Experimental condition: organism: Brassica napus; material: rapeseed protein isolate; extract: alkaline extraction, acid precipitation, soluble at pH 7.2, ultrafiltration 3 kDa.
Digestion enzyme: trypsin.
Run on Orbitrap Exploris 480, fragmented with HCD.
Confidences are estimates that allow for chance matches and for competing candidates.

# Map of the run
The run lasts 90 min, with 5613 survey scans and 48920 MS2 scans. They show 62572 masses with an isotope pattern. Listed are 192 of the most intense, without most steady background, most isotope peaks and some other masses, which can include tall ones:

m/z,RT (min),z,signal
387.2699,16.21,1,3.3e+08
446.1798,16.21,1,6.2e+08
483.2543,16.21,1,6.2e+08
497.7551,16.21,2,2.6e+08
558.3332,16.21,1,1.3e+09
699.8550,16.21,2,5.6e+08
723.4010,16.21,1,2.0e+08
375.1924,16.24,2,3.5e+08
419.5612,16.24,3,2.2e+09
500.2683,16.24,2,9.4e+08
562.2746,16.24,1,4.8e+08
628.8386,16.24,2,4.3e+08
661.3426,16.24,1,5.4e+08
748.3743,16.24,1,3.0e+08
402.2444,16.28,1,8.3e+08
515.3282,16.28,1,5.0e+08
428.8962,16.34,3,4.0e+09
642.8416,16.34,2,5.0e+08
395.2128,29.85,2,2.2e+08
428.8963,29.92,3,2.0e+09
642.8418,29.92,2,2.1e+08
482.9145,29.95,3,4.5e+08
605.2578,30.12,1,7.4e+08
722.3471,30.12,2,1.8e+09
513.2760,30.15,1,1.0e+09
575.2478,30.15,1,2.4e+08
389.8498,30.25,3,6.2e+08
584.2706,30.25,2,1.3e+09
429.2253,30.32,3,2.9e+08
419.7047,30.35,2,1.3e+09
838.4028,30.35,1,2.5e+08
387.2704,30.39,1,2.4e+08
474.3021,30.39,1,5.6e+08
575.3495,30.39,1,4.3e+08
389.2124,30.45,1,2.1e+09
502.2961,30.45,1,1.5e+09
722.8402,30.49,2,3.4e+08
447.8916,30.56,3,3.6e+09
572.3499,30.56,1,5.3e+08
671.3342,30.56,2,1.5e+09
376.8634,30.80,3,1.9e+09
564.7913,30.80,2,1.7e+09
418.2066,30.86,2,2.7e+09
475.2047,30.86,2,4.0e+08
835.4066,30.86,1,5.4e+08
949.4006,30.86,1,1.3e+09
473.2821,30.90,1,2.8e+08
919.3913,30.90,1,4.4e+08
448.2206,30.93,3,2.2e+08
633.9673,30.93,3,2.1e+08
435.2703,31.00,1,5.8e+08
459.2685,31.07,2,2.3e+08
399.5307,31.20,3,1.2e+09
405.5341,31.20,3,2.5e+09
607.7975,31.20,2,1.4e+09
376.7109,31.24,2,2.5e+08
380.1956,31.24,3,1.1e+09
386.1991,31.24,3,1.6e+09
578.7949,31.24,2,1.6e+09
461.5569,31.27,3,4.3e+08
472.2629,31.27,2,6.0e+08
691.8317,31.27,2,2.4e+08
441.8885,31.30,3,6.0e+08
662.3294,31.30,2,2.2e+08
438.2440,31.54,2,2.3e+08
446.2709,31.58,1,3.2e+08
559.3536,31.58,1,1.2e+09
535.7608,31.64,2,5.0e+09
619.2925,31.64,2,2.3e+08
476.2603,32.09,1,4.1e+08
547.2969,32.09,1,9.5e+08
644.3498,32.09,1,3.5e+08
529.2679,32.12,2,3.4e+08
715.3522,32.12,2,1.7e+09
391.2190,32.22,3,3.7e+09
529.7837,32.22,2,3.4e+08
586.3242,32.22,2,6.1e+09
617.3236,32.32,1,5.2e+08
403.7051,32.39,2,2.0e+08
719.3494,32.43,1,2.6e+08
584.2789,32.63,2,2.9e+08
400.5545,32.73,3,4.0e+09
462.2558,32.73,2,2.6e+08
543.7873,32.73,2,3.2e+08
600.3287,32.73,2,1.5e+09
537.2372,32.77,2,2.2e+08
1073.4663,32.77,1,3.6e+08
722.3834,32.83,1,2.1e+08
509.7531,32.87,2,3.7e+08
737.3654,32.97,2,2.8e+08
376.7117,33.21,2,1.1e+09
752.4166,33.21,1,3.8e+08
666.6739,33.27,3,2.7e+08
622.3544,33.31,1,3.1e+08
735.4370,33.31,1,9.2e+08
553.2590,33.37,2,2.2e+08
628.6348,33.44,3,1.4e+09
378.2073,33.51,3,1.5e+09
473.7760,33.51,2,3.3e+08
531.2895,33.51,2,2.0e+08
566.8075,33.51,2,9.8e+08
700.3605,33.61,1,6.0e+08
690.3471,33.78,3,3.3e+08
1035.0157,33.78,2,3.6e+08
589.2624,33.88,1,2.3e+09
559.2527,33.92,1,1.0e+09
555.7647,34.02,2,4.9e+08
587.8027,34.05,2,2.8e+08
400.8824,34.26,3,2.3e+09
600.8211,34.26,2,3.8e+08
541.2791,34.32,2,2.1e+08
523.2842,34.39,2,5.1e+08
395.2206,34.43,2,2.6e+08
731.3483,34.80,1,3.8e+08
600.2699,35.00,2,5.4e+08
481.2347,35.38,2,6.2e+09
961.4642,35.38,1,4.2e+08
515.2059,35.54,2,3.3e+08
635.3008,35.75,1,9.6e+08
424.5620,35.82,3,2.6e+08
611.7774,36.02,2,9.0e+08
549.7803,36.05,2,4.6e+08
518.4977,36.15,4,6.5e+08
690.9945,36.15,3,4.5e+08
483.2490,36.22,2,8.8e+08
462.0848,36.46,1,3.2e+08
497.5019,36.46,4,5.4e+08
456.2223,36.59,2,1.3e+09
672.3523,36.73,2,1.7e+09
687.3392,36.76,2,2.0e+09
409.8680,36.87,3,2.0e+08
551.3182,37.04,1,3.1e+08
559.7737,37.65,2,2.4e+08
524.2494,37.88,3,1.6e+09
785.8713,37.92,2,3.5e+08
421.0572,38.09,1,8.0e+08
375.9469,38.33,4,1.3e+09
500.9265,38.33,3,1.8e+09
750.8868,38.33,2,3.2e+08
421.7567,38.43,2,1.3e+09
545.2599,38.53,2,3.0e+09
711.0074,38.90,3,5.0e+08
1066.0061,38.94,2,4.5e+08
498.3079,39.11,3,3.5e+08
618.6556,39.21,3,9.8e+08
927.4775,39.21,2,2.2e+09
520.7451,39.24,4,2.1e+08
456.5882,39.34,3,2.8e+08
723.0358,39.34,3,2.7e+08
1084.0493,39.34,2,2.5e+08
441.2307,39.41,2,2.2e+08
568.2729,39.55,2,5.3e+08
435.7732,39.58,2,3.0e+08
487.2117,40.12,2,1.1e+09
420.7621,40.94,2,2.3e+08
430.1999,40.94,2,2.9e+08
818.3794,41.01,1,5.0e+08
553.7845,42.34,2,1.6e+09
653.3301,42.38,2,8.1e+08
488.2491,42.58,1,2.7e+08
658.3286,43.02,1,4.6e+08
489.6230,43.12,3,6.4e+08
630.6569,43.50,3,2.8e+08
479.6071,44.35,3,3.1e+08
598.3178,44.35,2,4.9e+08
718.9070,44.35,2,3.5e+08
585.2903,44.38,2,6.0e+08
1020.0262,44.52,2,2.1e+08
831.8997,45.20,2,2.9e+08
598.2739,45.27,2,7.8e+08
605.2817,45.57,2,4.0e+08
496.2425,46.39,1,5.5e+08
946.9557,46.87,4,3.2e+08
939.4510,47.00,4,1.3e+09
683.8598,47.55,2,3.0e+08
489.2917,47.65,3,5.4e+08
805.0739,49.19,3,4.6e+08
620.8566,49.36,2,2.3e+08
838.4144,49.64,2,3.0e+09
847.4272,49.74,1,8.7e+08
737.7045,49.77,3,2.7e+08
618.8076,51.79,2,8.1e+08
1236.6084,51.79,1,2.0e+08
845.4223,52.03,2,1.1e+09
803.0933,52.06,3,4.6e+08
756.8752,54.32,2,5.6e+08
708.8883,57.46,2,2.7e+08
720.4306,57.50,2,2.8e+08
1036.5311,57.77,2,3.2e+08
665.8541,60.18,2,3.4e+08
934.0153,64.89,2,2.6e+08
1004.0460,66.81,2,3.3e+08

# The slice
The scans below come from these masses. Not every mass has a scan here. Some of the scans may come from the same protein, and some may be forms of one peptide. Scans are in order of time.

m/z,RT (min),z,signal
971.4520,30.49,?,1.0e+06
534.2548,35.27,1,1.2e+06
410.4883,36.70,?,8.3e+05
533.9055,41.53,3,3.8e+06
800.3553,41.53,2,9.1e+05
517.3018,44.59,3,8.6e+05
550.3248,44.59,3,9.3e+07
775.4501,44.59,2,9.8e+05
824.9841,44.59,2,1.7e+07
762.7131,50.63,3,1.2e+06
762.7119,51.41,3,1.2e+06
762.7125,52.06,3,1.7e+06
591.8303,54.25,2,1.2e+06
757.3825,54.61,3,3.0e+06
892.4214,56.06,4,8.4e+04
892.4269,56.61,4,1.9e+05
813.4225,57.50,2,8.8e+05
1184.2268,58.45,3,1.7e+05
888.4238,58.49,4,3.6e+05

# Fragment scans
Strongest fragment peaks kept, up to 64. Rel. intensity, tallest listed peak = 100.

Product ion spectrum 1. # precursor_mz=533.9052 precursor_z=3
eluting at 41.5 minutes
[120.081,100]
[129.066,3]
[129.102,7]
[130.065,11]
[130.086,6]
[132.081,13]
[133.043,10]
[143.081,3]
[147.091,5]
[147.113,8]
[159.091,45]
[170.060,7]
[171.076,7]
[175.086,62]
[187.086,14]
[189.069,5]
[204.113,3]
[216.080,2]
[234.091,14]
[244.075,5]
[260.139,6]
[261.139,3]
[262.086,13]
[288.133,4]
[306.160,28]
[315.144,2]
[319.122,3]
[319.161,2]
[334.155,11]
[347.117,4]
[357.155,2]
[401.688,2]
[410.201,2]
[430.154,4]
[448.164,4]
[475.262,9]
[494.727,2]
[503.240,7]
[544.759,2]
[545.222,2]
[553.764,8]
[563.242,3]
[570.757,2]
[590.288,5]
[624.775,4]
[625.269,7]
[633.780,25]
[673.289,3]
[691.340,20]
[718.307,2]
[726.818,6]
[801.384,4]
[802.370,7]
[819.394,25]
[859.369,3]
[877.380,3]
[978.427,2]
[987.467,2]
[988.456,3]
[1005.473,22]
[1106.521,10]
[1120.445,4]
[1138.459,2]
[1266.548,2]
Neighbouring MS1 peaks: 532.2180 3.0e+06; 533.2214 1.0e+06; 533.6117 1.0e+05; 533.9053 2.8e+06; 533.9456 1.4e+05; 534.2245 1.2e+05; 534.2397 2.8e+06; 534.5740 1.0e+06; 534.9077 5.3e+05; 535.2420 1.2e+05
Proposed peptide: FWC[Carbamidomethyl]TWQTDRGDK (confidence 0.99)
Protein: BnaAnng05720D protein (BnaAnng05720D, A0A078HPD4)
Assignments: 147.113: y1+; 319.161: y3+; 475.262: y4+; 590.288: y5+; 691.340: y6+; 819.394: y7+; 410.201: y7++; 1005.473: y8+; 503.240: y8++; 1106.521: y9+; 553.764: y9++; 1266.548: y10+; 633.780: y10++; 726.818: y11++; 334.155: b2+; 129.102: y1-H2O+; 130.086: y1-NH3+; 801.384: y7-H2O+; 802.370: y7-NH3+; 401.688: y7-NH3++; 987.467: y8-H2O+; 988.456: y8-NH3+; 494.727: y8-NH3++; 544.759: y9-H2O++; 624.775: y10-H2O++; 625.269: y10-NH3++; 306.160: a2+; 234.091: C[Carbamidomethyl]T-CO internal; 244.075: C[Carbamidomethyl]T-H2O internal; 260.139: TW-CO internal; 262.086: C[Carbamidomethyl]T internal; 288.133: TW internal; 315.144: WQ internal; 319.122: WC[Carbamidomethyl]-CO internal; 347.117: WC[Carbamidomethyl] internal; 430.154: WC[Carbamidomethyl]T-H2O internal; 448.164: WC[Carbamidomethyl]T internal; 120.081: F immonium; 133.043: C(cam) immonium; 159.091: W immonium

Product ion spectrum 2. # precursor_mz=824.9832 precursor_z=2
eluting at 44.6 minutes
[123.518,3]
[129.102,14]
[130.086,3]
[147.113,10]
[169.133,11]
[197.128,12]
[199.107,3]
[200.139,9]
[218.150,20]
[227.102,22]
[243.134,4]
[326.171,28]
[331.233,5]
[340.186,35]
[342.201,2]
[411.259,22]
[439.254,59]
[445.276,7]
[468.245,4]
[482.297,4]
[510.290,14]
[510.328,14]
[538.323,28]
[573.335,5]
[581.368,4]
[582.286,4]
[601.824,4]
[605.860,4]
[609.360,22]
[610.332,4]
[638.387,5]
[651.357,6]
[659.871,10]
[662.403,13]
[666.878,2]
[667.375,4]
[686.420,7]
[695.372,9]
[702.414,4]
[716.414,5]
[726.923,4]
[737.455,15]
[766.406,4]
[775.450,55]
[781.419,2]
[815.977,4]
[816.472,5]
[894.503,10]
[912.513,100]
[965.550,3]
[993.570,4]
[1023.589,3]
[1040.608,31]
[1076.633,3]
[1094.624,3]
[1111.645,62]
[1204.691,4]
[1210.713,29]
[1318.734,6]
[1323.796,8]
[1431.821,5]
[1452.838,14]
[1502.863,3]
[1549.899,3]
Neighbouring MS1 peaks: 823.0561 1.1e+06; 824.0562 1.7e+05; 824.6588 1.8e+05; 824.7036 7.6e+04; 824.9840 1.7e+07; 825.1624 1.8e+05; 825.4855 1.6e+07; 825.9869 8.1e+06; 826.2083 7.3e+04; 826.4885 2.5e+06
Proposed peptide: VPELVAKPELQNIAK (confidence 0.99)
Protein: BnaAnng05720D protein (BnaAnng05720D, A0A078HPD4)
Assignments: 147.113: y1+; 218.150: y2+; 331.233: y3+; 445.276: y4+; 573.335: y5+; 686.420: y6+; 912.513: y8+; 1040.608: y9+; 1111.645: y10+; 1210.713: y11+; 605.860: y11++; 1323.796: y12+; 662.403: y12++; 1452.838: y13+; 726.923: y13++; 1549.899: y14+; 775.450: y14++; 197.128: b2+; 326.171: b3+; 439.254: b4+; 538.323: b5+; 609.360: b6+; 737.455: b7+; 1076.633: b10+; 1204.691: b11+; 1318.734: b12+; 659.871: b12++; 1431.821: b13+; 716.414: b13++; 1502.863: b14+; 129.102: y1-H2O+; 130.086: y1-NH3+; 200.139: y2-H2O+; 894.503: y8-H2O+; 1023.589: y9-NH3+; 1094.624: y10-NH3+; 651.357: b12-NH3++; 169.133: a2+; 411.259: a4+; 510.328: a5+; 581.368: a6+; 815.977: prec-H2O++; 816.472: prec-NH3++; 199.107: PE-CO internal; 227.102: PE internal; 243.134: EL internal; 340.186: PEL internal; 342.201: ELV internal; 468.245: PELQ internal; 510.290: PELVA internal; 582.286: PELQN internal; 638.387: PELVAK internal; 695.372: PELQNI internal

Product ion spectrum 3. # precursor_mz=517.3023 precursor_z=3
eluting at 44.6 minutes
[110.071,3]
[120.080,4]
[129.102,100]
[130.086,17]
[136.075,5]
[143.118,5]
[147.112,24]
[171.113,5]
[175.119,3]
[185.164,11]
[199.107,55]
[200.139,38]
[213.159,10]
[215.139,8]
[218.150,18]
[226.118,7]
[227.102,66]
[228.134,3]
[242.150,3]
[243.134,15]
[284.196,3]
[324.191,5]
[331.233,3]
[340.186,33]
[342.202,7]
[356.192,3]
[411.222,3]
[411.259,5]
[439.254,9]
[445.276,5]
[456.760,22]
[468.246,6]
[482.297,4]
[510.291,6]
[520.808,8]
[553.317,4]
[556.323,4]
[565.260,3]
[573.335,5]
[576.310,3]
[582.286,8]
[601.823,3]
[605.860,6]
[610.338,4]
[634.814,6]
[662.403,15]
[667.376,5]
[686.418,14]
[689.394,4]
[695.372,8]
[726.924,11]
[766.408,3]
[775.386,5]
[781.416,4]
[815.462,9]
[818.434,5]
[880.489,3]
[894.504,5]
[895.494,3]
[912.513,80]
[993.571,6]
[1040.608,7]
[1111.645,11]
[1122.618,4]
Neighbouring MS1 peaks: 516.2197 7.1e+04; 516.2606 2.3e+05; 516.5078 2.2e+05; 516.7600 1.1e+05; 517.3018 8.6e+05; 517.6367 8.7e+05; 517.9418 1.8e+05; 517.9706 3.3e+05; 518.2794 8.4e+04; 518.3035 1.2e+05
Relative to scan 2, the neutral mass is about 99.07 Da lighter. The two peak together, so the shorter may have broken off the longer in the ion source. Shared peaks include scan 2's y5+, y6+, y8+, y9+, y10+, y11++, y12++ and y13++. Shifted by that mass, divided by the ion's charge: scan 2's b3+ to 227.102 (b2+ here), b4+ to 340.186 (b3+ here), b5+ to 439.254 (b4+ here), b6+ to 510.291 (b5+ here), b12++ to 610.338 (b11++ here).
Proposed peptide: PELVAKPELQNIAK (confidence 0.99)
Protein: BnaAnng05720D protein (BnaAnng05720D, A0A078HPD4)
Assignments: 147.112: y1+; 218.150: y2+; 331.233: y3+; 445.276: y4+; 573.335: y5+; 686.418: y6+; 815.462: y7+; 912.513: y8+; 456.760: y8++; 1040.608: y9+; 520.808: y9++; 1111.645: y10+; 556.323: y10++; 605.860: y11++; 662.403: y12++; 726.924: y13++; 227.102: b2+; 340.186: b3+; 439.254: b4+; 510.291: b5+; 553.317: b10++; 610.338: b11++; 129.102: y1-H2O+; 130.086: y1-NH3+; 200.139: y2-H2O+; 894.504: y8-H2O+; 895.494: y8-NH3+; 601.823: b11-NH3++; 199.107: a2+; 411.259: a4+; 482.297: a5+; 143.118: VA-CO internal; 171.113: VA internal; 185.164: LV-CO internal; 213.159: LV internal; 215.139: EL-CO internal; 228.134: NI internal; 242.150: LQ internal; 243.134: EL internal; 284.196: LVA internal; 324.191: ELV-H2O internal; 342.202: ELV internal; 356.192: LQN internal; 468.246: PELQ internal; 582.286: PELQN internal; 695.372: PELQNI internal

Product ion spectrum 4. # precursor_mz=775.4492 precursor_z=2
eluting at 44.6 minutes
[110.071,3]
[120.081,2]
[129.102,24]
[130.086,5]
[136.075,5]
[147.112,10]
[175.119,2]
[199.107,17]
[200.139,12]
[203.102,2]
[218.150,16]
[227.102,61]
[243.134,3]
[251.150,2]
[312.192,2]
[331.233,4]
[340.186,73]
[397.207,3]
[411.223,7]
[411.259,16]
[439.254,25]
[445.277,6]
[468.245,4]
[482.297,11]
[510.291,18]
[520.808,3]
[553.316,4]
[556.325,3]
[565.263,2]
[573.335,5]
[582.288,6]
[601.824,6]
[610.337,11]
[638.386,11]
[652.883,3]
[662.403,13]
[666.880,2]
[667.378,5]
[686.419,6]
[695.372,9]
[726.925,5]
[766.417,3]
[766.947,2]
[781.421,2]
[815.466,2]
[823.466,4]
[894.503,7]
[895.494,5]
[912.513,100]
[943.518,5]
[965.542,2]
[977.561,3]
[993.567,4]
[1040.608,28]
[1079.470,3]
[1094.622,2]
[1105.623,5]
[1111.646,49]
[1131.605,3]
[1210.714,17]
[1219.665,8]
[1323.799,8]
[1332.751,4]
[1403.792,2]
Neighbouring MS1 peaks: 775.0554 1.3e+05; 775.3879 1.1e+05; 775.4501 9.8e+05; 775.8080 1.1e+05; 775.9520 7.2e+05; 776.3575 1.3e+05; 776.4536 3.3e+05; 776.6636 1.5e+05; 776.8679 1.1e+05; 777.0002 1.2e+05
Same neutral mass as scan 3, at another charge and at about the same time. Shared peaks include scan 3's y7+, y8+, y9+, y9++, y10+, y10++, y12++ and y13++.
Proposed peptide: PELVAKPELQNIAK (confidence 0.99)
Protein: BnaAnng05720D protein (BnaAnng05720D, A0A078HPD4)
Assignments: 147.112: y1+; 218.150: y2+; 331.233: y3+; 445.277: y4+; 573.335: y5+; 686.419: y6+; 815.466: y7+; 912.513: y8+; 1040.608: y9+; 520.808: y9++; 1111.646: y10+; 556.325: y10++; 1210.714: y11+; 1323.799: y12+; 662.403: y12++; 726.925: y13++; 227.102: b2+; 340.186: b3+; 439.254: b4+; 510.291: b5+; 638.386: b6+; 977.561: b9+; 1105.623: b10+; 553.316: b10++; 1219.665: b11+; 610.337: b11++; 1332.751: b12+; 666.880: b12++; 1403.792: b13+; 129.102: y1-H2O+; 130.086: y1-NH3+; 200.139: y2-H2O+; 894.503: y8-H2O+; 895.494: y8-NH3+; 1094.622: y10-NH3+; 601.824: b11-NH3++; 199.107: a2+; 312.192: a3+; 411.259: a4+; 482.297: a5+; 243.134: EL internal; 468.245: PELQ internal; 582.288: PELQN internal; 695.372: PELQNI internal

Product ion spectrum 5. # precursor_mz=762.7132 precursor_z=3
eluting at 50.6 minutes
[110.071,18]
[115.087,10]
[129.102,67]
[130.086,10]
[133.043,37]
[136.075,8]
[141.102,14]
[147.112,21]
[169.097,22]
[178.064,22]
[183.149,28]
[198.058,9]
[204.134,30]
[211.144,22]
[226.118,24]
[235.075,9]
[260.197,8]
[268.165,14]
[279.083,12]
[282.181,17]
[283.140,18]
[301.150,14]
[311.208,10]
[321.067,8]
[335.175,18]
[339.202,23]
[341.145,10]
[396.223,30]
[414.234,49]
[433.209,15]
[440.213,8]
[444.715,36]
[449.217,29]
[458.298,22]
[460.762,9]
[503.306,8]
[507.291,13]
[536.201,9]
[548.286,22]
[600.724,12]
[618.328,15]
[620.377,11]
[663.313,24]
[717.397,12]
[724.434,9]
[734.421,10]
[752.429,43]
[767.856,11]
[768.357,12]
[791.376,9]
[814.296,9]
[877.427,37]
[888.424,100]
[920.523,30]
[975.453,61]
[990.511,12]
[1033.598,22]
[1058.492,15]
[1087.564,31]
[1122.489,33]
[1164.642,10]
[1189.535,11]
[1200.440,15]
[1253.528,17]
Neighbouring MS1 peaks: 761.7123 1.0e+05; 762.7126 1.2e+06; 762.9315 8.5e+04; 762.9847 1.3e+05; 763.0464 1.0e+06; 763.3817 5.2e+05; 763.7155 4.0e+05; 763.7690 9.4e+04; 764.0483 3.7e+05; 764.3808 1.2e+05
Proposed peptide: GDKLPLGAPALMM[Oxidation]SPQDVNMGK (confidence 0.99)
Protein: BnaAnng05720D protein (BnaAnng05720D, A0A078HPD4)
Assignments: 147.112: y1+; 204.134: y2+; 335.175: y3+; 449.217: y4+; 548.286: y5+; 663.313: y6+; 791.376: y7+; 888.424: y8+; 444.715: y8++; 975.453: y9+; 1122.489: y10+; 1253.528: y11+; 767.856: y14++; 301.150: b3+; 414.234: b4+; 752.429: b8+; 920.523: b10+; 460.762: b10++; 1033.598: b11+; 1164.642: b12+; 129.102: y1-H2O+; 130.086: y1-NH3+; 1058.492: y10-CH4SO+; 1189.535: y11-CH4SO+; 283.140: b3-H2O+; 396.223: b4-H2O+; 734.421: b8-H2O+; 724.434: a8+; 141.102: AP-CO internal; 169.097: AP internal; 183.149: LP-CO internal; 211.144: LP internal; 226.118: PQ internal; 235.075: M[Oxidation]S internal; 268.165: PLG internal; 279.083: MM[Oxidation] internal; 282.181: PAL internal; 339.202: PLGA internal; 341.145: PQD internal; 440.213: PQDV internal; 507.291: PLGAPA internal; 768.357: y14++ isotope

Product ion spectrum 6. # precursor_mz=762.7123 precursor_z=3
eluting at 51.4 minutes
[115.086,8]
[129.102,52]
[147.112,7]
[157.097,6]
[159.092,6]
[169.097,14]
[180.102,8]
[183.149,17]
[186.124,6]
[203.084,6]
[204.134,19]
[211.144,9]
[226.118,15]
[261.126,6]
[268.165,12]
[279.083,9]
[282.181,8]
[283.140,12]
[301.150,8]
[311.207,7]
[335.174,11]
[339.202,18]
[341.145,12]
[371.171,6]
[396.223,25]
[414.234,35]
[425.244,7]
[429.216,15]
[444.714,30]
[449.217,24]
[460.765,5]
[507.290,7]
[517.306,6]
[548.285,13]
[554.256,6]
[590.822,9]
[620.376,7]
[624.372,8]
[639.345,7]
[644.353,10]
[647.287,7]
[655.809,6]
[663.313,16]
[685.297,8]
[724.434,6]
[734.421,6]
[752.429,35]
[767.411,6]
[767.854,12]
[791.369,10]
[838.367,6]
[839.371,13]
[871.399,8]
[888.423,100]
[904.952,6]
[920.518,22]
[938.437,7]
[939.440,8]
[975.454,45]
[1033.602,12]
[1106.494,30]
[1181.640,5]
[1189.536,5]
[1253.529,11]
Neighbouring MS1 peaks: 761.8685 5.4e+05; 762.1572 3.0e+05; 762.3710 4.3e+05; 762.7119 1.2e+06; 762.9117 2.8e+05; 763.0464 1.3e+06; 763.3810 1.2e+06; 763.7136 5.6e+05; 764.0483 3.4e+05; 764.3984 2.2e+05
The same precursor as scan 5. A modification may sit on another residue here, which would move the fragments between the two sites. Recurring here: scan 5's y5+, y6+, y7+, y8+, y8++, y9+, y11+ and y14++.
Proposed peptide: GDKLPLGAPALM[Oxidation]MSPQDVNMGK (confidence 0.99)
Protein: BnaAnng05720D protein (BnaAnng05720D, A0A078HPD4)
Assignments: 147.112: y1+; 204.134: y2+; 335.174: y3+; 449.217: y4+; 548.285: y5+; 663.313: y6+; 791.369: y7+; 888.423: y8+; 444.714: y8++; 975.454: y9+; 1106.494: y10+; 1253.529: y11+; 767.854: y14++; 301.150: b3+; 414.234: b4+; 624.372: b6+; 752.429: b8+; 425.244: b9++; 920.518: b10+; 460.765: b10++; 1033.602: b11+; 517.306: b11++; 590.822: b12++; 129.102: y1-H2O+; 186.124: y2-H2O+; 871.399: y8-NH3+; 1189.536: y11-CH4SO+; 283.140: b3-H2O+; 396.223: b4-H2O+; 734.421: b8-H2O+; 724.434: a8+; 169.097: AP internal; 183.149: LP-CO internal; 211.144: LP internal; 226.118: PQ internal; 261.126: LM[Oxidation] internal; 268.165: PLG internal; 279.083: M[Oxidation]M internal; 282.181: PAL internal; 339.202: PLGA internal; 341.145: PQD internal; 429.216: PALM[Oxidation] internal; 507.290: PLGAPA internal; 554.256: PQDVN internal; 647.287: PALM[Oxidation]MS internal; 685.297: PQDVNM internal

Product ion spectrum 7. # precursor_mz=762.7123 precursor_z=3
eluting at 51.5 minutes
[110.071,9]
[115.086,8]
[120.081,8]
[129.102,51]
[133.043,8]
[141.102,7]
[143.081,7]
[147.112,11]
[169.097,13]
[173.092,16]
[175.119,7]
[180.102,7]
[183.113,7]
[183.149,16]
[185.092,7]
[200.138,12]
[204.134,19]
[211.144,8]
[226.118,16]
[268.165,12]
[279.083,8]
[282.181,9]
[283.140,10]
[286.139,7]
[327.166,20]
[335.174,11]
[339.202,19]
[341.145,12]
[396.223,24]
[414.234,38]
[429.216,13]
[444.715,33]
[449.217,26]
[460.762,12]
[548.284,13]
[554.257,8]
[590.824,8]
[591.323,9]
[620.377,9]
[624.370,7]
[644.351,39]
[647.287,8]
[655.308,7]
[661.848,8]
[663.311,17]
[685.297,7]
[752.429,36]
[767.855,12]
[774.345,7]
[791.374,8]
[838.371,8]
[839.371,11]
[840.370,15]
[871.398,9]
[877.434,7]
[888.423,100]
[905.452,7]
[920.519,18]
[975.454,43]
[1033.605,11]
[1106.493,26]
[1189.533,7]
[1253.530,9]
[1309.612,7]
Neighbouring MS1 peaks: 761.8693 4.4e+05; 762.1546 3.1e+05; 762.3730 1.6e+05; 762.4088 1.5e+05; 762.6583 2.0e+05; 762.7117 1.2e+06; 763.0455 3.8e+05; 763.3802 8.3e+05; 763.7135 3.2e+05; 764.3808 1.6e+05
Same precursor as scan 6 and at about the same time. The peaks in common include scan 6's y6+, y7+, y8+, y8++, y9+, y10+, y11+ and y14++.
Proposed peptide: GDKLPLGAPALM[Oxidation]MSPQDVNMGK (confidence 0.99)
Protein: BnaAnng05720D protein (BnaAnng05720D, A0A078HPD4)
Assignments: 147.112: y1+; 204.134: y2+; 335.174: y3+; 449.217: y4+; 548.284: y5+; 663.311: y6+; 791.374: y7+; 888.423: y8+; 444.715: y8++; 975.454: y9+; 1106.493: y10+; 1253.530: y11+; 767.855: y14++; 414.234: b4+; 624.370: b6+; 752.429: b8+; 920.519: b10+; 460.762: b10++; 1033.605: b11+; 590.824: b12++; 129.102: y1-H2O+; 774.345: y7-NH3+; 871.398: y8-NH3+; 1189.533: y11-CH4SO+; 283.140: b3-H2O+; 396.223: b4-H2O+; 141.102: AP-CO internal; 169.097: AP internal; 183.149: LP-CO internal; 185.092: SP internal; 211.144: LP internal; 226.118: PQ internal; 268.165: PLG internal; 279.083: M[Oxidation]M internal; 282.181: PAL internal; 339.202: PLGA internal; 341.145: PQD internal; 429.216: PALM[Oxidation] internal; 554.257: PQDVN internal; 647.287: PALM[Oxidation]MS internal; 685.297: PQDVNM internal; 591.323: b12++ isotope

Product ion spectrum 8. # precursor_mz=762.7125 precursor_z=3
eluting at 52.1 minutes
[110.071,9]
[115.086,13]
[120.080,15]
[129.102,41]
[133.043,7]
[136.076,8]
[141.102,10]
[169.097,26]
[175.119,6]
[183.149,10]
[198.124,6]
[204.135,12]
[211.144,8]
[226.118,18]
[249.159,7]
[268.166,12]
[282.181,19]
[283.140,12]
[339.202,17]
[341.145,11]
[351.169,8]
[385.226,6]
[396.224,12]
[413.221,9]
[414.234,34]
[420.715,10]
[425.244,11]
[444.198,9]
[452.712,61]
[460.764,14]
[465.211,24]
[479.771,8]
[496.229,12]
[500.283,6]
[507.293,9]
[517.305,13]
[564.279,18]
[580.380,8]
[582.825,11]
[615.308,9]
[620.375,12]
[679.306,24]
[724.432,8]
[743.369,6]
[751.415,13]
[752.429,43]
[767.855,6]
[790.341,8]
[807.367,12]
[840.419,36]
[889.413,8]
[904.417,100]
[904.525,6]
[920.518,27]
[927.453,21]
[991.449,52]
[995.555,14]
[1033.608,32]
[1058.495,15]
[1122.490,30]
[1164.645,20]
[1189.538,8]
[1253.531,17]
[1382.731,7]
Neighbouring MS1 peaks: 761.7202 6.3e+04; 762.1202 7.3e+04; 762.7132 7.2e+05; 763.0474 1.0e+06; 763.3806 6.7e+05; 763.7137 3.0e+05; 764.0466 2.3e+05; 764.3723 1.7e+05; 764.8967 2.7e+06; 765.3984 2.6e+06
Same precursor as scan 6. A modification may sit on another residue here, which would move the fragments between the two sites. The peaks in common include scan 6's b9++, b10+, b10++, b11+, b11++, y2+, y11+ and y14++.
Proposed peptide: GDKLPLGAPALMMSPQDVNM[Oxidation]GK (confidence 0.99)
Protein: BnaAnng05720D protein (BnaAnng05720D, A0A078HPD4)
Assignments: 204.135: y2+; 351.169: y3+; 465.211: y4+; 564.279: y5+; 679.306: y6+; 807.367: y7+; 904.417: y8+; 452.712: y8++; 991.449: y9+; 496.229: y9++; 1122.490: y10+; 1253.531: y11+; 767.855: y14++; 414.234: b4+; 752.429: b8+; 425.244: b9++; 920.518: b10+; 460.764: b10++; 1033.608: b11+; 517.305: b11++; 1164.645: b12+; 582.825: b12++; 129.102: y1-H2O+; 500.283: y5-CH4SO+; 615.308: y6-CH4SO+; 743.369: y7-CH4SO+; 790.341: y7-NH3+; 840.419: y8-CH4SO+; 420.715: y8-CH4SO++; 444.198: y8-NH3++; 927.453: y9-CH4SO+; 1058.495: y10-CH4SO+; 1189.538: y11-CH4SO+; 283.140: b3-H2O+; 396.224: b4-H2O+; 724.432: a8+; 141.102: AP-CO internal; 169.097: AP internal; 183.149: LP-CO internal; 198.124: PQ-CO internal; 211.144: LP internal; 226.118: PQ internal; 268.166: PLG internal; 282.181: PAL internal; 339.202: PLGA internal; 341.145: PQD internal; 413.221: PALM internal; 507.293: PLGAPA internal

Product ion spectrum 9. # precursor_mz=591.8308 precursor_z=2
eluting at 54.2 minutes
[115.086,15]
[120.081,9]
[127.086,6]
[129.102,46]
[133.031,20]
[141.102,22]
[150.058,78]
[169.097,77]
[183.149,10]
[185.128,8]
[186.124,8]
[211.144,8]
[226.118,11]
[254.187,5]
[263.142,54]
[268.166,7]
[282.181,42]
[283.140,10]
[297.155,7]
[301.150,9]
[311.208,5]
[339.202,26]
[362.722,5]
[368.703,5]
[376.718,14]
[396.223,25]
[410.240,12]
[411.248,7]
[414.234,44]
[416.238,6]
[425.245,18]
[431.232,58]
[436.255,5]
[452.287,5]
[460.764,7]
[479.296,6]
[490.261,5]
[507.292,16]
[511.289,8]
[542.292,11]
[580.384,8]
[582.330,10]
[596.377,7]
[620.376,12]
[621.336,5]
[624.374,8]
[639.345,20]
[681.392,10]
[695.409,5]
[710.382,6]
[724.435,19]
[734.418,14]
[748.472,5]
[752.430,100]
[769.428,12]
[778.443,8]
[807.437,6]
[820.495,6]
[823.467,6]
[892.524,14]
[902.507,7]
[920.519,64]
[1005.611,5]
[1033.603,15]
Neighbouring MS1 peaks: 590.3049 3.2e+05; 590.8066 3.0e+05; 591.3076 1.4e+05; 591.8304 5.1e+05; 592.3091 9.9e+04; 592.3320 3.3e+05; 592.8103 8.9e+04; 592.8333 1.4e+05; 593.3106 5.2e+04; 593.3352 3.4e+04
Relative to scan 6, this peptide measures about 1103.47 Da lighter. Shared peaks include scan 6's b3+, b4+, b6+, b8+, b9++, b10+, b10++ and b11+. Shifted by that mass: scan 6's y11+ to 150.058 (y1+ here).
Proposed peptide: GDKLPLGAPALM (confidence 0.99)
Protein: BnaAnng05720D protein (BnaAnng05720D, A0A078HPD4)
Assignments: 150.058: y1+; 263.142: y2+; 431.232: y4+; 769.428: y8+; 301.150: b3+; 414.234: b4+; 511.289: b5+; 624.374: b6+; 681.392: b7+; 752.430: b8+; 376.718: b8++; 425.245: b9++; 920.519: b10+; 460.764: b10++; 1033.603: b11+; 283.140: b3-H2O+; 396.223: b4-H2O+; 734.418: b8-H2O+; 416.238: b9-H2O++; 902.507: b10-H2O+; 596.377: a6+; 724.435: a8+; 892.524: a10+; 1005.611: a11+; 141.102: AP-CO internal; 169.097: AP internal; 183.149: LP-CO internal; 185.128: AL internal; 211.144: LP internal; 226.118: GAP internal; 268.166: PLG internal; 282.181: PAL internal; 297.155: GAPA internal; 339.202: PLGA internal; 436.255: PLGAP internal; 507.292: PLGAPA internal

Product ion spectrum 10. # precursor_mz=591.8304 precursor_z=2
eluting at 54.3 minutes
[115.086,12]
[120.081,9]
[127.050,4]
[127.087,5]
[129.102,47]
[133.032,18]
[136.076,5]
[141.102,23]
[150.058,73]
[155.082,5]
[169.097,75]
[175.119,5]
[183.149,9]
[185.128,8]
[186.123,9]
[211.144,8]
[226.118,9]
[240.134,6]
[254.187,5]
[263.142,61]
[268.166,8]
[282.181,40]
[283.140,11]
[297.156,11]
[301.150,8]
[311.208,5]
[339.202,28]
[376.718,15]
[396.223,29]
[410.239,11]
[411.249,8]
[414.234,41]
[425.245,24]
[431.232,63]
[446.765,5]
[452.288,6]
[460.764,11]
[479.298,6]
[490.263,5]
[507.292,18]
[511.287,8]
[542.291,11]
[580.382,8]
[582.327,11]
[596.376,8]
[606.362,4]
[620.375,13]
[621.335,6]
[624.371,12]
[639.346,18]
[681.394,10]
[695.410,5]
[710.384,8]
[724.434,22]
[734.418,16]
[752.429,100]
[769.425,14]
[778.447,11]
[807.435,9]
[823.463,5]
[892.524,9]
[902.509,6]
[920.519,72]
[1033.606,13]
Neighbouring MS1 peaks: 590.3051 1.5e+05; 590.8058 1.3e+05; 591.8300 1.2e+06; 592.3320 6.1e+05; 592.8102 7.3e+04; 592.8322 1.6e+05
The same precursor as scan 9 and at about the same time. The peaks in common include scan 9's b9++, b10+, b10++, b11+, y1+, y2+, y4+ and y8+.
Proposed peptide: GDKLPLGAPALM (confidence 0.99)
Protein: BnaAnng05720D protein (BnaAnng05720D, A0A078HPD4)
Assignments: 150.058: y1+; 263.142: y2+; 431.232: y4+; 769.425: y8+; 301.150: b3+; 414.234: b4+; 511.287: b5+; 624.371: b6+; 681.394: b7+; 752.429: b8+; 376.718: b8++; 425.245: b9++; 920.519: b10+; 460.764: b10++; 1033.606: b11+; 283.140: b3-H2O+; 396.223: b4-H2O+; 606.362: b6-H2O+; 734.418: b8-H2O+; 902.509: b10-H2O+; 596.376: a6+; 724.434: a8+; 892.524: a10+; 141.102: AP-CO internal; 169.097: AP internal; 183.149: LP-CO internal; 185.128: AL internal; 211.144: LP internal; 226.118: GAP internal; 240.134: APA internal; 268.166: PLG internal; 282.181: PAL internal; 297.156: GAPA internal; 339.202: PLGA internal; 507.292: PLGAPA internal

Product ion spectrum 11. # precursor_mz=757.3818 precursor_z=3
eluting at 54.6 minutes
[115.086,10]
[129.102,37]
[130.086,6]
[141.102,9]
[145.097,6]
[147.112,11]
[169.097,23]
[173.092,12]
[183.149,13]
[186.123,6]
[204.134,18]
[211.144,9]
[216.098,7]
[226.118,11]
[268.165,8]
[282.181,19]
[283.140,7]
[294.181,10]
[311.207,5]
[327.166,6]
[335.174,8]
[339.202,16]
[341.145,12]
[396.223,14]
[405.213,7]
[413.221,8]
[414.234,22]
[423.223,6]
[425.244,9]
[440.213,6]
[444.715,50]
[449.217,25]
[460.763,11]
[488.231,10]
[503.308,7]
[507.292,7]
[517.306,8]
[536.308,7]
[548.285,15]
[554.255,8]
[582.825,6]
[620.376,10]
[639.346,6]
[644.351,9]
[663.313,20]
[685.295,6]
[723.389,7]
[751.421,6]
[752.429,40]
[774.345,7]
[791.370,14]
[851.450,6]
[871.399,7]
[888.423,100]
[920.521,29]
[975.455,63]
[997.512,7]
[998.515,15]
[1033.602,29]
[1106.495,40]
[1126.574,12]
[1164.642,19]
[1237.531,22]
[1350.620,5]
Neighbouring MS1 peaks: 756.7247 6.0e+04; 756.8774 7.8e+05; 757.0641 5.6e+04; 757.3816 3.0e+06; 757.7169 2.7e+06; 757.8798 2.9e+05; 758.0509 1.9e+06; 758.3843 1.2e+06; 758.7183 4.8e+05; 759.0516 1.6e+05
Against scan 6, this peptide measures about 15.99 Da lighter. The peaks in common include scan 6's y4+, y5+, y6+, y7+, y8+, y8++, y9+ and y10+. Moved by the same mass, divided by the ion's charge: that scan's b12++ to 582.825, y11+ to 1237.531.
Proposed peptide: GDKLPLGAPALMMSPQDVNMGK (confidence 0.99)
Protein: BnaAnng05720D protein (BnaAnng05720D, A0A078HPD4)
Assignments: 147.112: y1+; 204.134: y2+; 335.174: y3+; 449.217: y4+; 548.285: y5+; 663.313: y6+; 791.370: y7+; 888.423: y8+; 444.715: y8++; 975.455: y9+; 488.231: y9++; 1106.495: y10+; 1237.531: y11+; 1350.620: y12+; 414.234: b4+; 752.429: b8+; 425.244: b9++; 920.521: b10+; 460.763: b10++; 1033.602: b11+; 517.306: b11++; 1164.642: b12+; 582.825: b12++; 129.102: y1-H2O+; 130.086: y1-NH3+; 186.123: y2-H2O+; 774.345: y7-NH3+; 871.399: y8-NH3+; 283.140: b3-H2O+; 396.223: b4-H2O+; 639.346: b13-H2O++; 141.102: AP-CO internal; 169.097: AP internal; 183.149: LP-CO internal; 211.144: LP internal; 226.118: PQ internal; 268.165: PLG internal; 282.181: PAL internal; 339.202: PLGA internal; 341.145: PQD internal; 413.221: PALM internal; 440.213: PQDV internal; 507.292: PLGAPA internal; 554.255: PQDVN internal; 685.295: PQDVNM internal

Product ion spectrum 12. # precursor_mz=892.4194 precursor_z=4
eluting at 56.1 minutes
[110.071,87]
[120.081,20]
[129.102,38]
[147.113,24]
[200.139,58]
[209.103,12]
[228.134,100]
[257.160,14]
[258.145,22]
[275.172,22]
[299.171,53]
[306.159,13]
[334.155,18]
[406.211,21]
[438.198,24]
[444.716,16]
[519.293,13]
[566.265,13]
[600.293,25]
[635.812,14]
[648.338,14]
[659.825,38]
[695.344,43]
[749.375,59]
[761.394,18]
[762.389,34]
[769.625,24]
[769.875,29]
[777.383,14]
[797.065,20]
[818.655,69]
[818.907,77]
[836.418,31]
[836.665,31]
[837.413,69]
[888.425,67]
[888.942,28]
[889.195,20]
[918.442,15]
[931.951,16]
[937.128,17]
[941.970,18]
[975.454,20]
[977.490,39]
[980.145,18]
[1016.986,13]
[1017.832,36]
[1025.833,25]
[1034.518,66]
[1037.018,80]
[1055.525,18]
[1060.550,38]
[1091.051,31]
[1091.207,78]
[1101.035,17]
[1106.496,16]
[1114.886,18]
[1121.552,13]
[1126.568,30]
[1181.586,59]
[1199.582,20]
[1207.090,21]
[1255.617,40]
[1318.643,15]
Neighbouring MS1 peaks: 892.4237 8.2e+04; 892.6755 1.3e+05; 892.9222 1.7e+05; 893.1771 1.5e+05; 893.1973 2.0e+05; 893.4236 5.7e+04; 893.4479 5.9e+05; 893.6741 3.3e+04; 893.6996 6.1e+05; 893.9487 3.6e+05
Compared with scan 5, the neutral mass is about 1280.53 Da heavier. The peaks in common include that scan's y1+, y8+, y8++ and y9+. Shifted by that mass, divided by the ion's charge: scan 5's b10++ to 1101.035 (b19++ here).
Proposed peptide: FWC[Carbamidomethyl]TWQTDRGDKLPLGAPALM[Oxidation]MSPQDVNMGK (confidence 0.55) / something else (confidence 0.45)
Protein: BnaAnng05720D protein (BnaAnng05720D, A0A078HPD4), if the peptide is right
Assignments: 147.113: y1+; 888.425: y8+; 444.716: y8++; 975.454: y9+; 1106.496: y10+; 334.155: b2+; 1016.986: b17++; 1101.035: b19++; 129.102: y1-H2O+; 306.159: a2+; 120.081: F immonium
Probable co-eluting peptide: NLAPVHEGGGKPPQDPLSSAIDAHFGSLEELMQK/4 at m/z 893.20, with 228.134: b2+; 275.172: y2+; 299.171: b3+; 406.211: y3+; 519.293: y4+; 648.338: y5+; 761.394: b7+; 777.383: y6+; 1034.518: y9+; 1060.550: b11+; 1181.586: y10+; 1318.643: y11+

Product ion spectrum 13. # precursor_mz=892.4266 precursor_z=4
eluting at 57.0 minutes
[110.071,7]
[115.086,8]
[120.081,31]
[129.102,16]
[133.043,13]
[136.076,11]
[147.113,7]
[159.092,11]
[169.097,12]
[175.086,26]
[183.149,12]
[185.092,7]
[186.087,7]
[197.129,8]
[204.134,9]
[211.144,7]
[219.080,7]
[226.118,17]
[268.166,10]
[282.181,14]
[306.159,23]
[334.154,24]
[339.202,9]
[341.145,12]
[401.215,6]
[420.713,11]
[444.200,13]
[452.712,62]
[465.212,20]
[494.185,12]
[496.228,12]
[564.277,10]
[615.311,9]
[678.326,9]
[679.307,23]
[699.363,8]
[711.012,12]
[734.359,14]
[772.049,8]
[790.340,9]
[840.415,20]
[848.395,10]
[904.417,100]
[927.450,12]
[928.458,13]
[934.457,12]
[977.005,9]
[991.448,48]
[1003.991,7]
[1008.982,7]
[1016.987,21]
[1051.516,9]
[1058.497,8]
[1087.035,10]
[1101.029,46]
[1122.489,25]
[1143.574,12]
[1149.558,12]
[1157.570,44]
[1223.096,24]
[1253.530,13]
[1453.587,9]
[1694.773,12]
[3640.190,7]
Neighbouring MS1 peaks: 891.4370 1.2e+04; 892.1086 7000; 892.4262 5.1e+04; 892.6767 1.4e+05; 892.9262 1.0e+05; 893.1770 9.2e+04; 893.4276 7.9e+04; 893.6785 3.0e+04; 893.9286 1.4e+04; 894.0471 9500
Relative to scan 5, the neutral mass is about 1280.56 Da heavier. Shared peaks include scan 5's y1+, y2+, y10+ and y11+. Shifted by that mass, divided by the ion's charge: scan 5's b4+ to 1694.773 (b13+ here), b10++ to 1101.029 (b19++ here).
Proposed peptide: FWC[Carbamidomethyl]TWQTDRGDKLPLGAPALMMSPQDVNM[Oxidation]GK (confidence 0.99)
Protein: BnaAnng05720D protein (BnaAnng05720D, A0A078HPD4)
Assignments: 147.113: y1+; 204.134: y2+; 465.212: y4+; 564.277: y5+; 679.307: y6+; 904.417: y8+; 452.712: y8++; 991.448: y9+; 496.228: y9++; 1122.489: y10+; 1253.530: y11+; 1143.574: y22++; 334.154: b2+; 494.185: b3+; 1453.587: b11+; 1694.773: b13+; 1016.987: b17++; 678.326: b17+++; 1101.029: b19++; 734.359: b19+++; 1157.570: b20++; 772.049: b20+++; 1223.096: b21++; 129.102: y1-H2O+; 401.215: y4-CH4SO+; 615.311: y6-CH4SO+; 790.340: y7-NH3+; 840.415: y8-CH4SO+; 420.713: y8-CH4SO++; 444.200: y8-NH3++; 927.450: y9-CH4SO+; 1058.497: y10-CH4SO+; 306.159: a2+; 169.097: AP internal; 183.149: LP-CO internal; 185.092: SP internal; 211.144: LP internal; 219.080: MS internal; 226.118: PQ internal; 268.166: PLG internal; 282.181: PAL internal; 339.202: PLGA internal; 341.145: PQD internal; 120.081: F immonium; 133.043: C(cam) immonium; 159.092: W immonium; 928.458: y9-CH4SO+ isotope

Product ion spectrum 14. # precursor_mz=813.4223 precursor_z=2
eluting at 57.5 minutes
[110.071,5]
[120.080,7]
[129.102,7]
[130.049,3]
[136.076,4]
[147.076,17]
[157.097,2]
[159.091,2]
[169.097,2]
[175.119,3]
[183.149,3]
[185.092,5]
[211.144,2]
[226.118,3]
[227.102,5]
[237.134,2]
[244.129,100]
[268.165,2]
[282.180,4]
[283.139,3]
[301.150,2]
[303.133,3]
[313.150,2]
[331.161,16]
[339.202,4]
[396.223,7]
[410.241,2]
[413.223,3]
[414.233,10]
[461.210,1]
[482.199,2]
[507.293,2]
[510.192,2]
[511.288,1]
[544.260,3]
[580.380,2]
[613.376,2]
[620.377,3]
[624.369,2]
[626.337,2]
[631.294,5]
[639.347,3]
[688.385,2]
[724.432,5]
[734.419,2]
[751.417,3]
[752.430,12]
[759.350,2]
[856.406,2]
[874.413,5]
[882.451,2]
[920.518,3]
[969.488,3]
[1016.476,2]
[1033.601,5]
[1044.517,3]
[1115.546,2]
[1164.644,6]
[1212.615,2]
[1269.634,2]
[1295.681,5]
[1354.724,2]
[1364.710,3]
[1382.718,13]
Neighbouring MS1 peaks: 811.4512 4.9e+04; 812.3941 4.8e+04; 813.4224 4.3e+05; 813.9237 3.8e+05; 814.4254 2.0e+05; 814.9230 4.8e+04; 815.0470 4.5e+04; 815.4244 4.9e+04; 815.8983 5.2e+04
Relative to scan 9, the neutral mass is about 443.18 Da heavier. Shared peaks include that scan's b3+, b4+, b5+, b6+, b8+, b10+ and b11+. Moved by the same mass: that scan's y4+ to 874.413 (y8+ here), y8+ to 1212.615 (y12+ here).
Proposed peptide: GDKLPLGAPALMMSPQ (confidence 0.99)
Protein: BnaAnng05720D protein (BnaAnng05720D, A0A078HPD4)
Assignments: 147.076: y1+; 244.129: y2+; 331.161: y3+; 874.413: y8+; 1212.615: y12+; 301.150: b3+; 414.233: b4+; 511.288: b5+; 624.369: b6+; 752.430: b8+; 920.518: b10+; 1033.601: b11+; 1164.644: b12+; 1295.681: b13+; 1382.718: b14+; 130.049: y1-NH3+; 226.118: y2-H2O+; 227.102: y2-NH3+; 313.150: y3-H2O+; 759.350: y7-H2O+; 856.406: y8-H2O+; 283.139: b3-H2O+; 396.223: b4-H2O+; 734.419: b8-H2O+; 1364.710: b14-H2O+; 724.432: a8+; 1354.724: a14+; 157.097: SP-CO internal; 169.097: AP internal; 183.149: LP-CO internal; 185.092: SP internal; 211.144: LP internal; 268.165: PLG internal; 282.180: PAL internal; 339.202: PLGA internal; 413.223: PALM internal; 507.293: PLGAPA internal; 544.260: PALMM internal; 631.294: PALMMS internal

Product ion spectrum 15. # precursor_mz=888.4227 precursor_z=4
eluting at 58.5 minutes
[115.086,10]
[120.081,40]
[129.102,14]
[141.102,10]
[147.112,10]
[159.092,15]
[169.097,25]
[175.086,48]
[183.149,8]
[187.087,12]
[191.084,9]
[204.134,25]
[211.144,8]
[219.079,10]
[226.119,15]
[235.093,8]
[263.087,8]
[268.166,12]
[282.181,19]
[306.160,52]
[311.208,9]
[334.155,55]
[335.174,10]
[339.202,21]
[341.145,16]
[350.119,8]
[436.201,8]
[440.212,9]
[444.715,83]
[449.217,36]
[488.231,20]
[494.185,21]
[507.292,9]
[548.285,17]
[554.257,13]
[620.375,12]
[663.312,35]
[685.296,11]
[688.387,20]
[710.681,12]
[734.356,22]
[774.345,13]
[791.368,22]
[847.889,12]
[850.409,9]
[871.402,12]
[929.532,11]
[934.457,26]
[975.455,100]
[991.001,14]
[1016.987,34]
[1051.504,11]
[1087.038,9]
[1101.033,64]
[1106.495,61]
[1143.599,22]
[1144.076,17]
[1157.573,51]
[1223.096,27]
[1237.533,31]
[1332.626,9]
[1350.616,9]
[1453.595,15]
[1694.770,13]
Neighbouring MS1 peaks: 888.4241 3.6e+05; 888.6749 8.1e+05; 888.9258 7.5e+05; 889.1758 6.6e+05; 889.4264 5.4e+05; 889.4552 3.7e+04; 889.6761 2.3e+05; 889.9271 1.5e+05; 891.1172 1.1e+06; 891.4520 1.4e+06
Relative to scan 13, this peptide measures about 16.02 Da lighter. The peaks in common include scan 13's b13+, b17++, b19++, b19+++, b20++, b21++, y1+ and y2+. Moved by the same mass, divided by the ion's charge: that scan's y8++ to 444.715, y9++ to 488.231, y10+ to 1106.495, y11+ to 1237.533.
Proposed peptide: FWC[Carbamidomethyl]TWQTDRGDKLPLGAPALMMSPQDVNMGK (confidence 0.99)
Protein: BnaAnng05720D protein (BnaAnng05720D, A0A078HPD4)
Assignments: 147.112: y1+; 204.134: y2+; 335.174: y3+; 449.217: y4+; 548.285: y5+; 663.312: y6+; 791.368: y7+; 444.715: y8++; 975.455: y9+; 488.231: y9++; 1106.495: y10+; 1237.533: y11+; 1350.616: y12+; 334.155: b2+; 494.185: b3+; 1453.595: b11+; 1694.770: b13+; 847.889: b13++; 1016.987: b17++; 710.681: b18+++; 1101.033: b19++; 734.356: b19+++; 1157.573: b20++; 1223.096: b21++; 129.102: y1-H2O+; 774.345: y7-NH3+; 871.402: y8-NH3+; 436.201: y8-NH3++; 306.160: a2+; 141.102: AP-CO internal; 169.097: AP internal; 183.149: LP-CO internal; 191.084: MS-CO internal; 211.144: LP internal; 219.079: MS internal; 226.119: PQ internal; 235.093: MM-CO internal; 263.087: MM internal; 268.166: PLG internal; 282.181: PAL internal; 339.202: PLGA internal; 341.145: PQD internal; 350.119: MMS internal; 440.212: PQDV internal; 507.292: PLGAPA internal; 554.257: PQDVN internal; 685.296: PQDVNM internal; 120.081: F immonium; 159.092: W immonium

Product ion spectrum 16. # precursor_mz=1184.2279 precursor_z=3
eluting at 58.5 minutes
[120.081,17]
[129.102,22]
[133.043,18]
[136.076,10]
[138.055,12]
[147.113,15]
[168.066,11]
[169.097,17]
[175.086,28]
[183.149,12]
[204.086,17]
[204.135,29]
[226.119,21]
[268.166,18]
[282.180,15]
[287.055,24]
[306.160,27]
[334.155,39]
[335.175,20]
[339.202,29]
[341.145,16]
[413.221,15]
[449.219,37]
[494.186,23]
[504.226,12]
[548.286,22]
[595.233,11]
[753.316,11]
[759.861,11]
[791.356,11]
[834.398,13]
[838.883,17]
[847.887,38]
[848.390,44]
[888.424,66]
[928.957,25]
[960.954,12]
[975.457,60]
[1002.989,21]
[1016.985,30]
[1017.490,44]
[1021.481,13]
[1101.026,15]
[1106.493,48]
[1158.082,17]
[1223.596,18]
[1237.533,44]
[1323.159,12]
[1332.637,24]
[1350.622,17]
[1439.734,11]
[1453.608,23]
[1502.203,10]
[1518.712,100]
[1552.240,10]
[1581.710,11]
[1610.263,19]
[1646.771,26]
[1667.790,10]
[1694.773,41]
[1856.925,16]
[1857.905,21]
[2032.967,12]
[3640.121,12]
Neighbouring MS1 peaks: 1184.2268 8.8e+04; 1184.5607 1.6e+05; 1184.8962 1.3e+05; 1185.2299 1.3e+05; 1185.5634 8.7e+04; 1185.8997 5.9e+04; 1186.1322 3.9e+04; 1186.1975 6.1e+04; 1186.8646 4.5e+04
Same neutral mass as scan 15, at another charge and at about the same time. Recurring here: that scan's y2+, y3+, y4+, y5+, y9+, y10+, y11+ and y12+.
Proposed peptide: FWC[Carbamidomethyl]TWQTDRGDKLPLGAPALMMSPQDVNMGK (confidence 0.99)
Protein: BnaAnng05720D protein (BnaAnng05720D, A0A078HPD4)
Assignments: 147.113: y1+; 204.135: y2+; 335.175: y3+; 449.219: y4+; 548.286: y5+; 888.424: y8+; 975.457: y9+; 1106.493: y10+; 1237.533: y11+; 1350.622: y12+; 1518.712: y14+; 759.861: y14++; 1646.771: y16+; 928.957: y18++; 334.155: b2+; 494.186: b3+; 595.233: b4+; 1453.608: b11+; 1694.773: b13+; 847.887: b13++; 2032.967: b17+; 1016.985: b17++; 1101.026: b19++; 1502.203: b26++; 129.102: y1-H2O+; 838.883: b13-H2O++; 306.160: a2+; 169.097: AP internal; 226.119: PQ internal; 268.166: PLG internal; 282.180: PAL internal; 339.202: PLGA internal; 341.145: PQD internal; 413.221: PALM internal; 120.081: F immonium; 133.043: C(cam) immonium; 848.390: b13++ isotope; 1017.490: b17++ isotope

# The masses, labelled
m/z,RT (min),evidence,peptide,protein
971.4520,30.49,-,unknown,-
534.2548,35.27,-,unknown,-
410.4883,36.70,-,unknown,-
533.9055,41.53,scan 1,FWC[Carbamidomethyl]TWQTDRGDK,BnaAnng05720D protein (A0A078HPD4)
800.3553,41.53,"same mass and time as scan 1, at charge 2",FWC[Carbamidomethyl]TWQTDRGDK,BnaAnng05720D protein (A0A078HPD4)
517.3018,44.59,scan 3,PELVAKPELQNIAK,BnaAnng05720D protein (A0A078HPD4)
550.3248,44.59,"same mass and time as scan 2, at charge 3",VPELVAKPELQNIAK,BnaAnng05720D protein (A0A078HPD4)
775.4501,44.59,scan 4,PELVAKPELQNIAK,BnaAnng05720D protein (A0A078HPD4)
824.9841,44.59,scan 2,VPELVAKPELQNIAK,BnaAnng05720D protein (A0A078HPD4)
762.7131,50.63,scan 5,GDKLPLGAPALMM[Oxidation]SPQDVNMGK,BnaAnng05720D protein (A0A078HPD4)
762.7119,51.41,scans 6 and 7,GDKLPLGAPALM[Oxidation]MSPQDVNMGK,BnaAnng05720D protein (A0A078HPD4)
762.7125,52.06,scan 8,GDKLPLGAPALMMSPQDVNM[Oxidation]GK,BnaAnng05720D protein (A0A078HPD4)
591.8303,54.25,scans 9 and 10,GDKLPLGAPALM,BnaAnng05720D protein (A0A078HPD4)
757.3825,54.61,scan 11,GDKLPLGAPALMMSPQDVNMGK,BnaAnng05720D protein (A0A078HPD4)
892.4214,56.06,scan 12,FWC[Carbamidomethyl]TWQTDRGDKLPLGAPALM[Oxidation]MSPQDVNMGK (uncertain),"BnaAnng05720D protein (A0A078HPD4), if the peptide is right"
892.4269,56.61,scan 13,FWC[Carbamidomethyl]TWQTDRGDKLPLGAPALMMSPQDVNM[Oxidation]GK,BnaAnng05720D protein (A0A078HPD4)
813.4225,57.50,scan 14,GDKLPLGAPALMMSPQ,BnaAnng05720D protein (A0A078HPD4)
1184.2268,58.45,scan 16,FWC[Carbamidomethyl]TWQTDRGDKLPLGAPALMMSPQDVNMGK,BnaAnng05720D protein (A0A078HPD4)
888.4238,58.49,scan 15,FWC[Carbamidomethyl]TWQTDRGDKLPLGAPALMMSPQDVNMGK,BnaAnng05720D protein (A0A078HPD4)

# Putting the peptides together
- Scans 1, 2, 3, 4, 5, 6, 7, 8, 9, 10, 11, 13, 14, 15 and 16: 7 peptides of BnaAnng05720D protein (BnaAnng05720D, A0A078HPD4). These scans cover residues 134-148 and 153-183 of its 246 residues. Scan 12 may belong here too.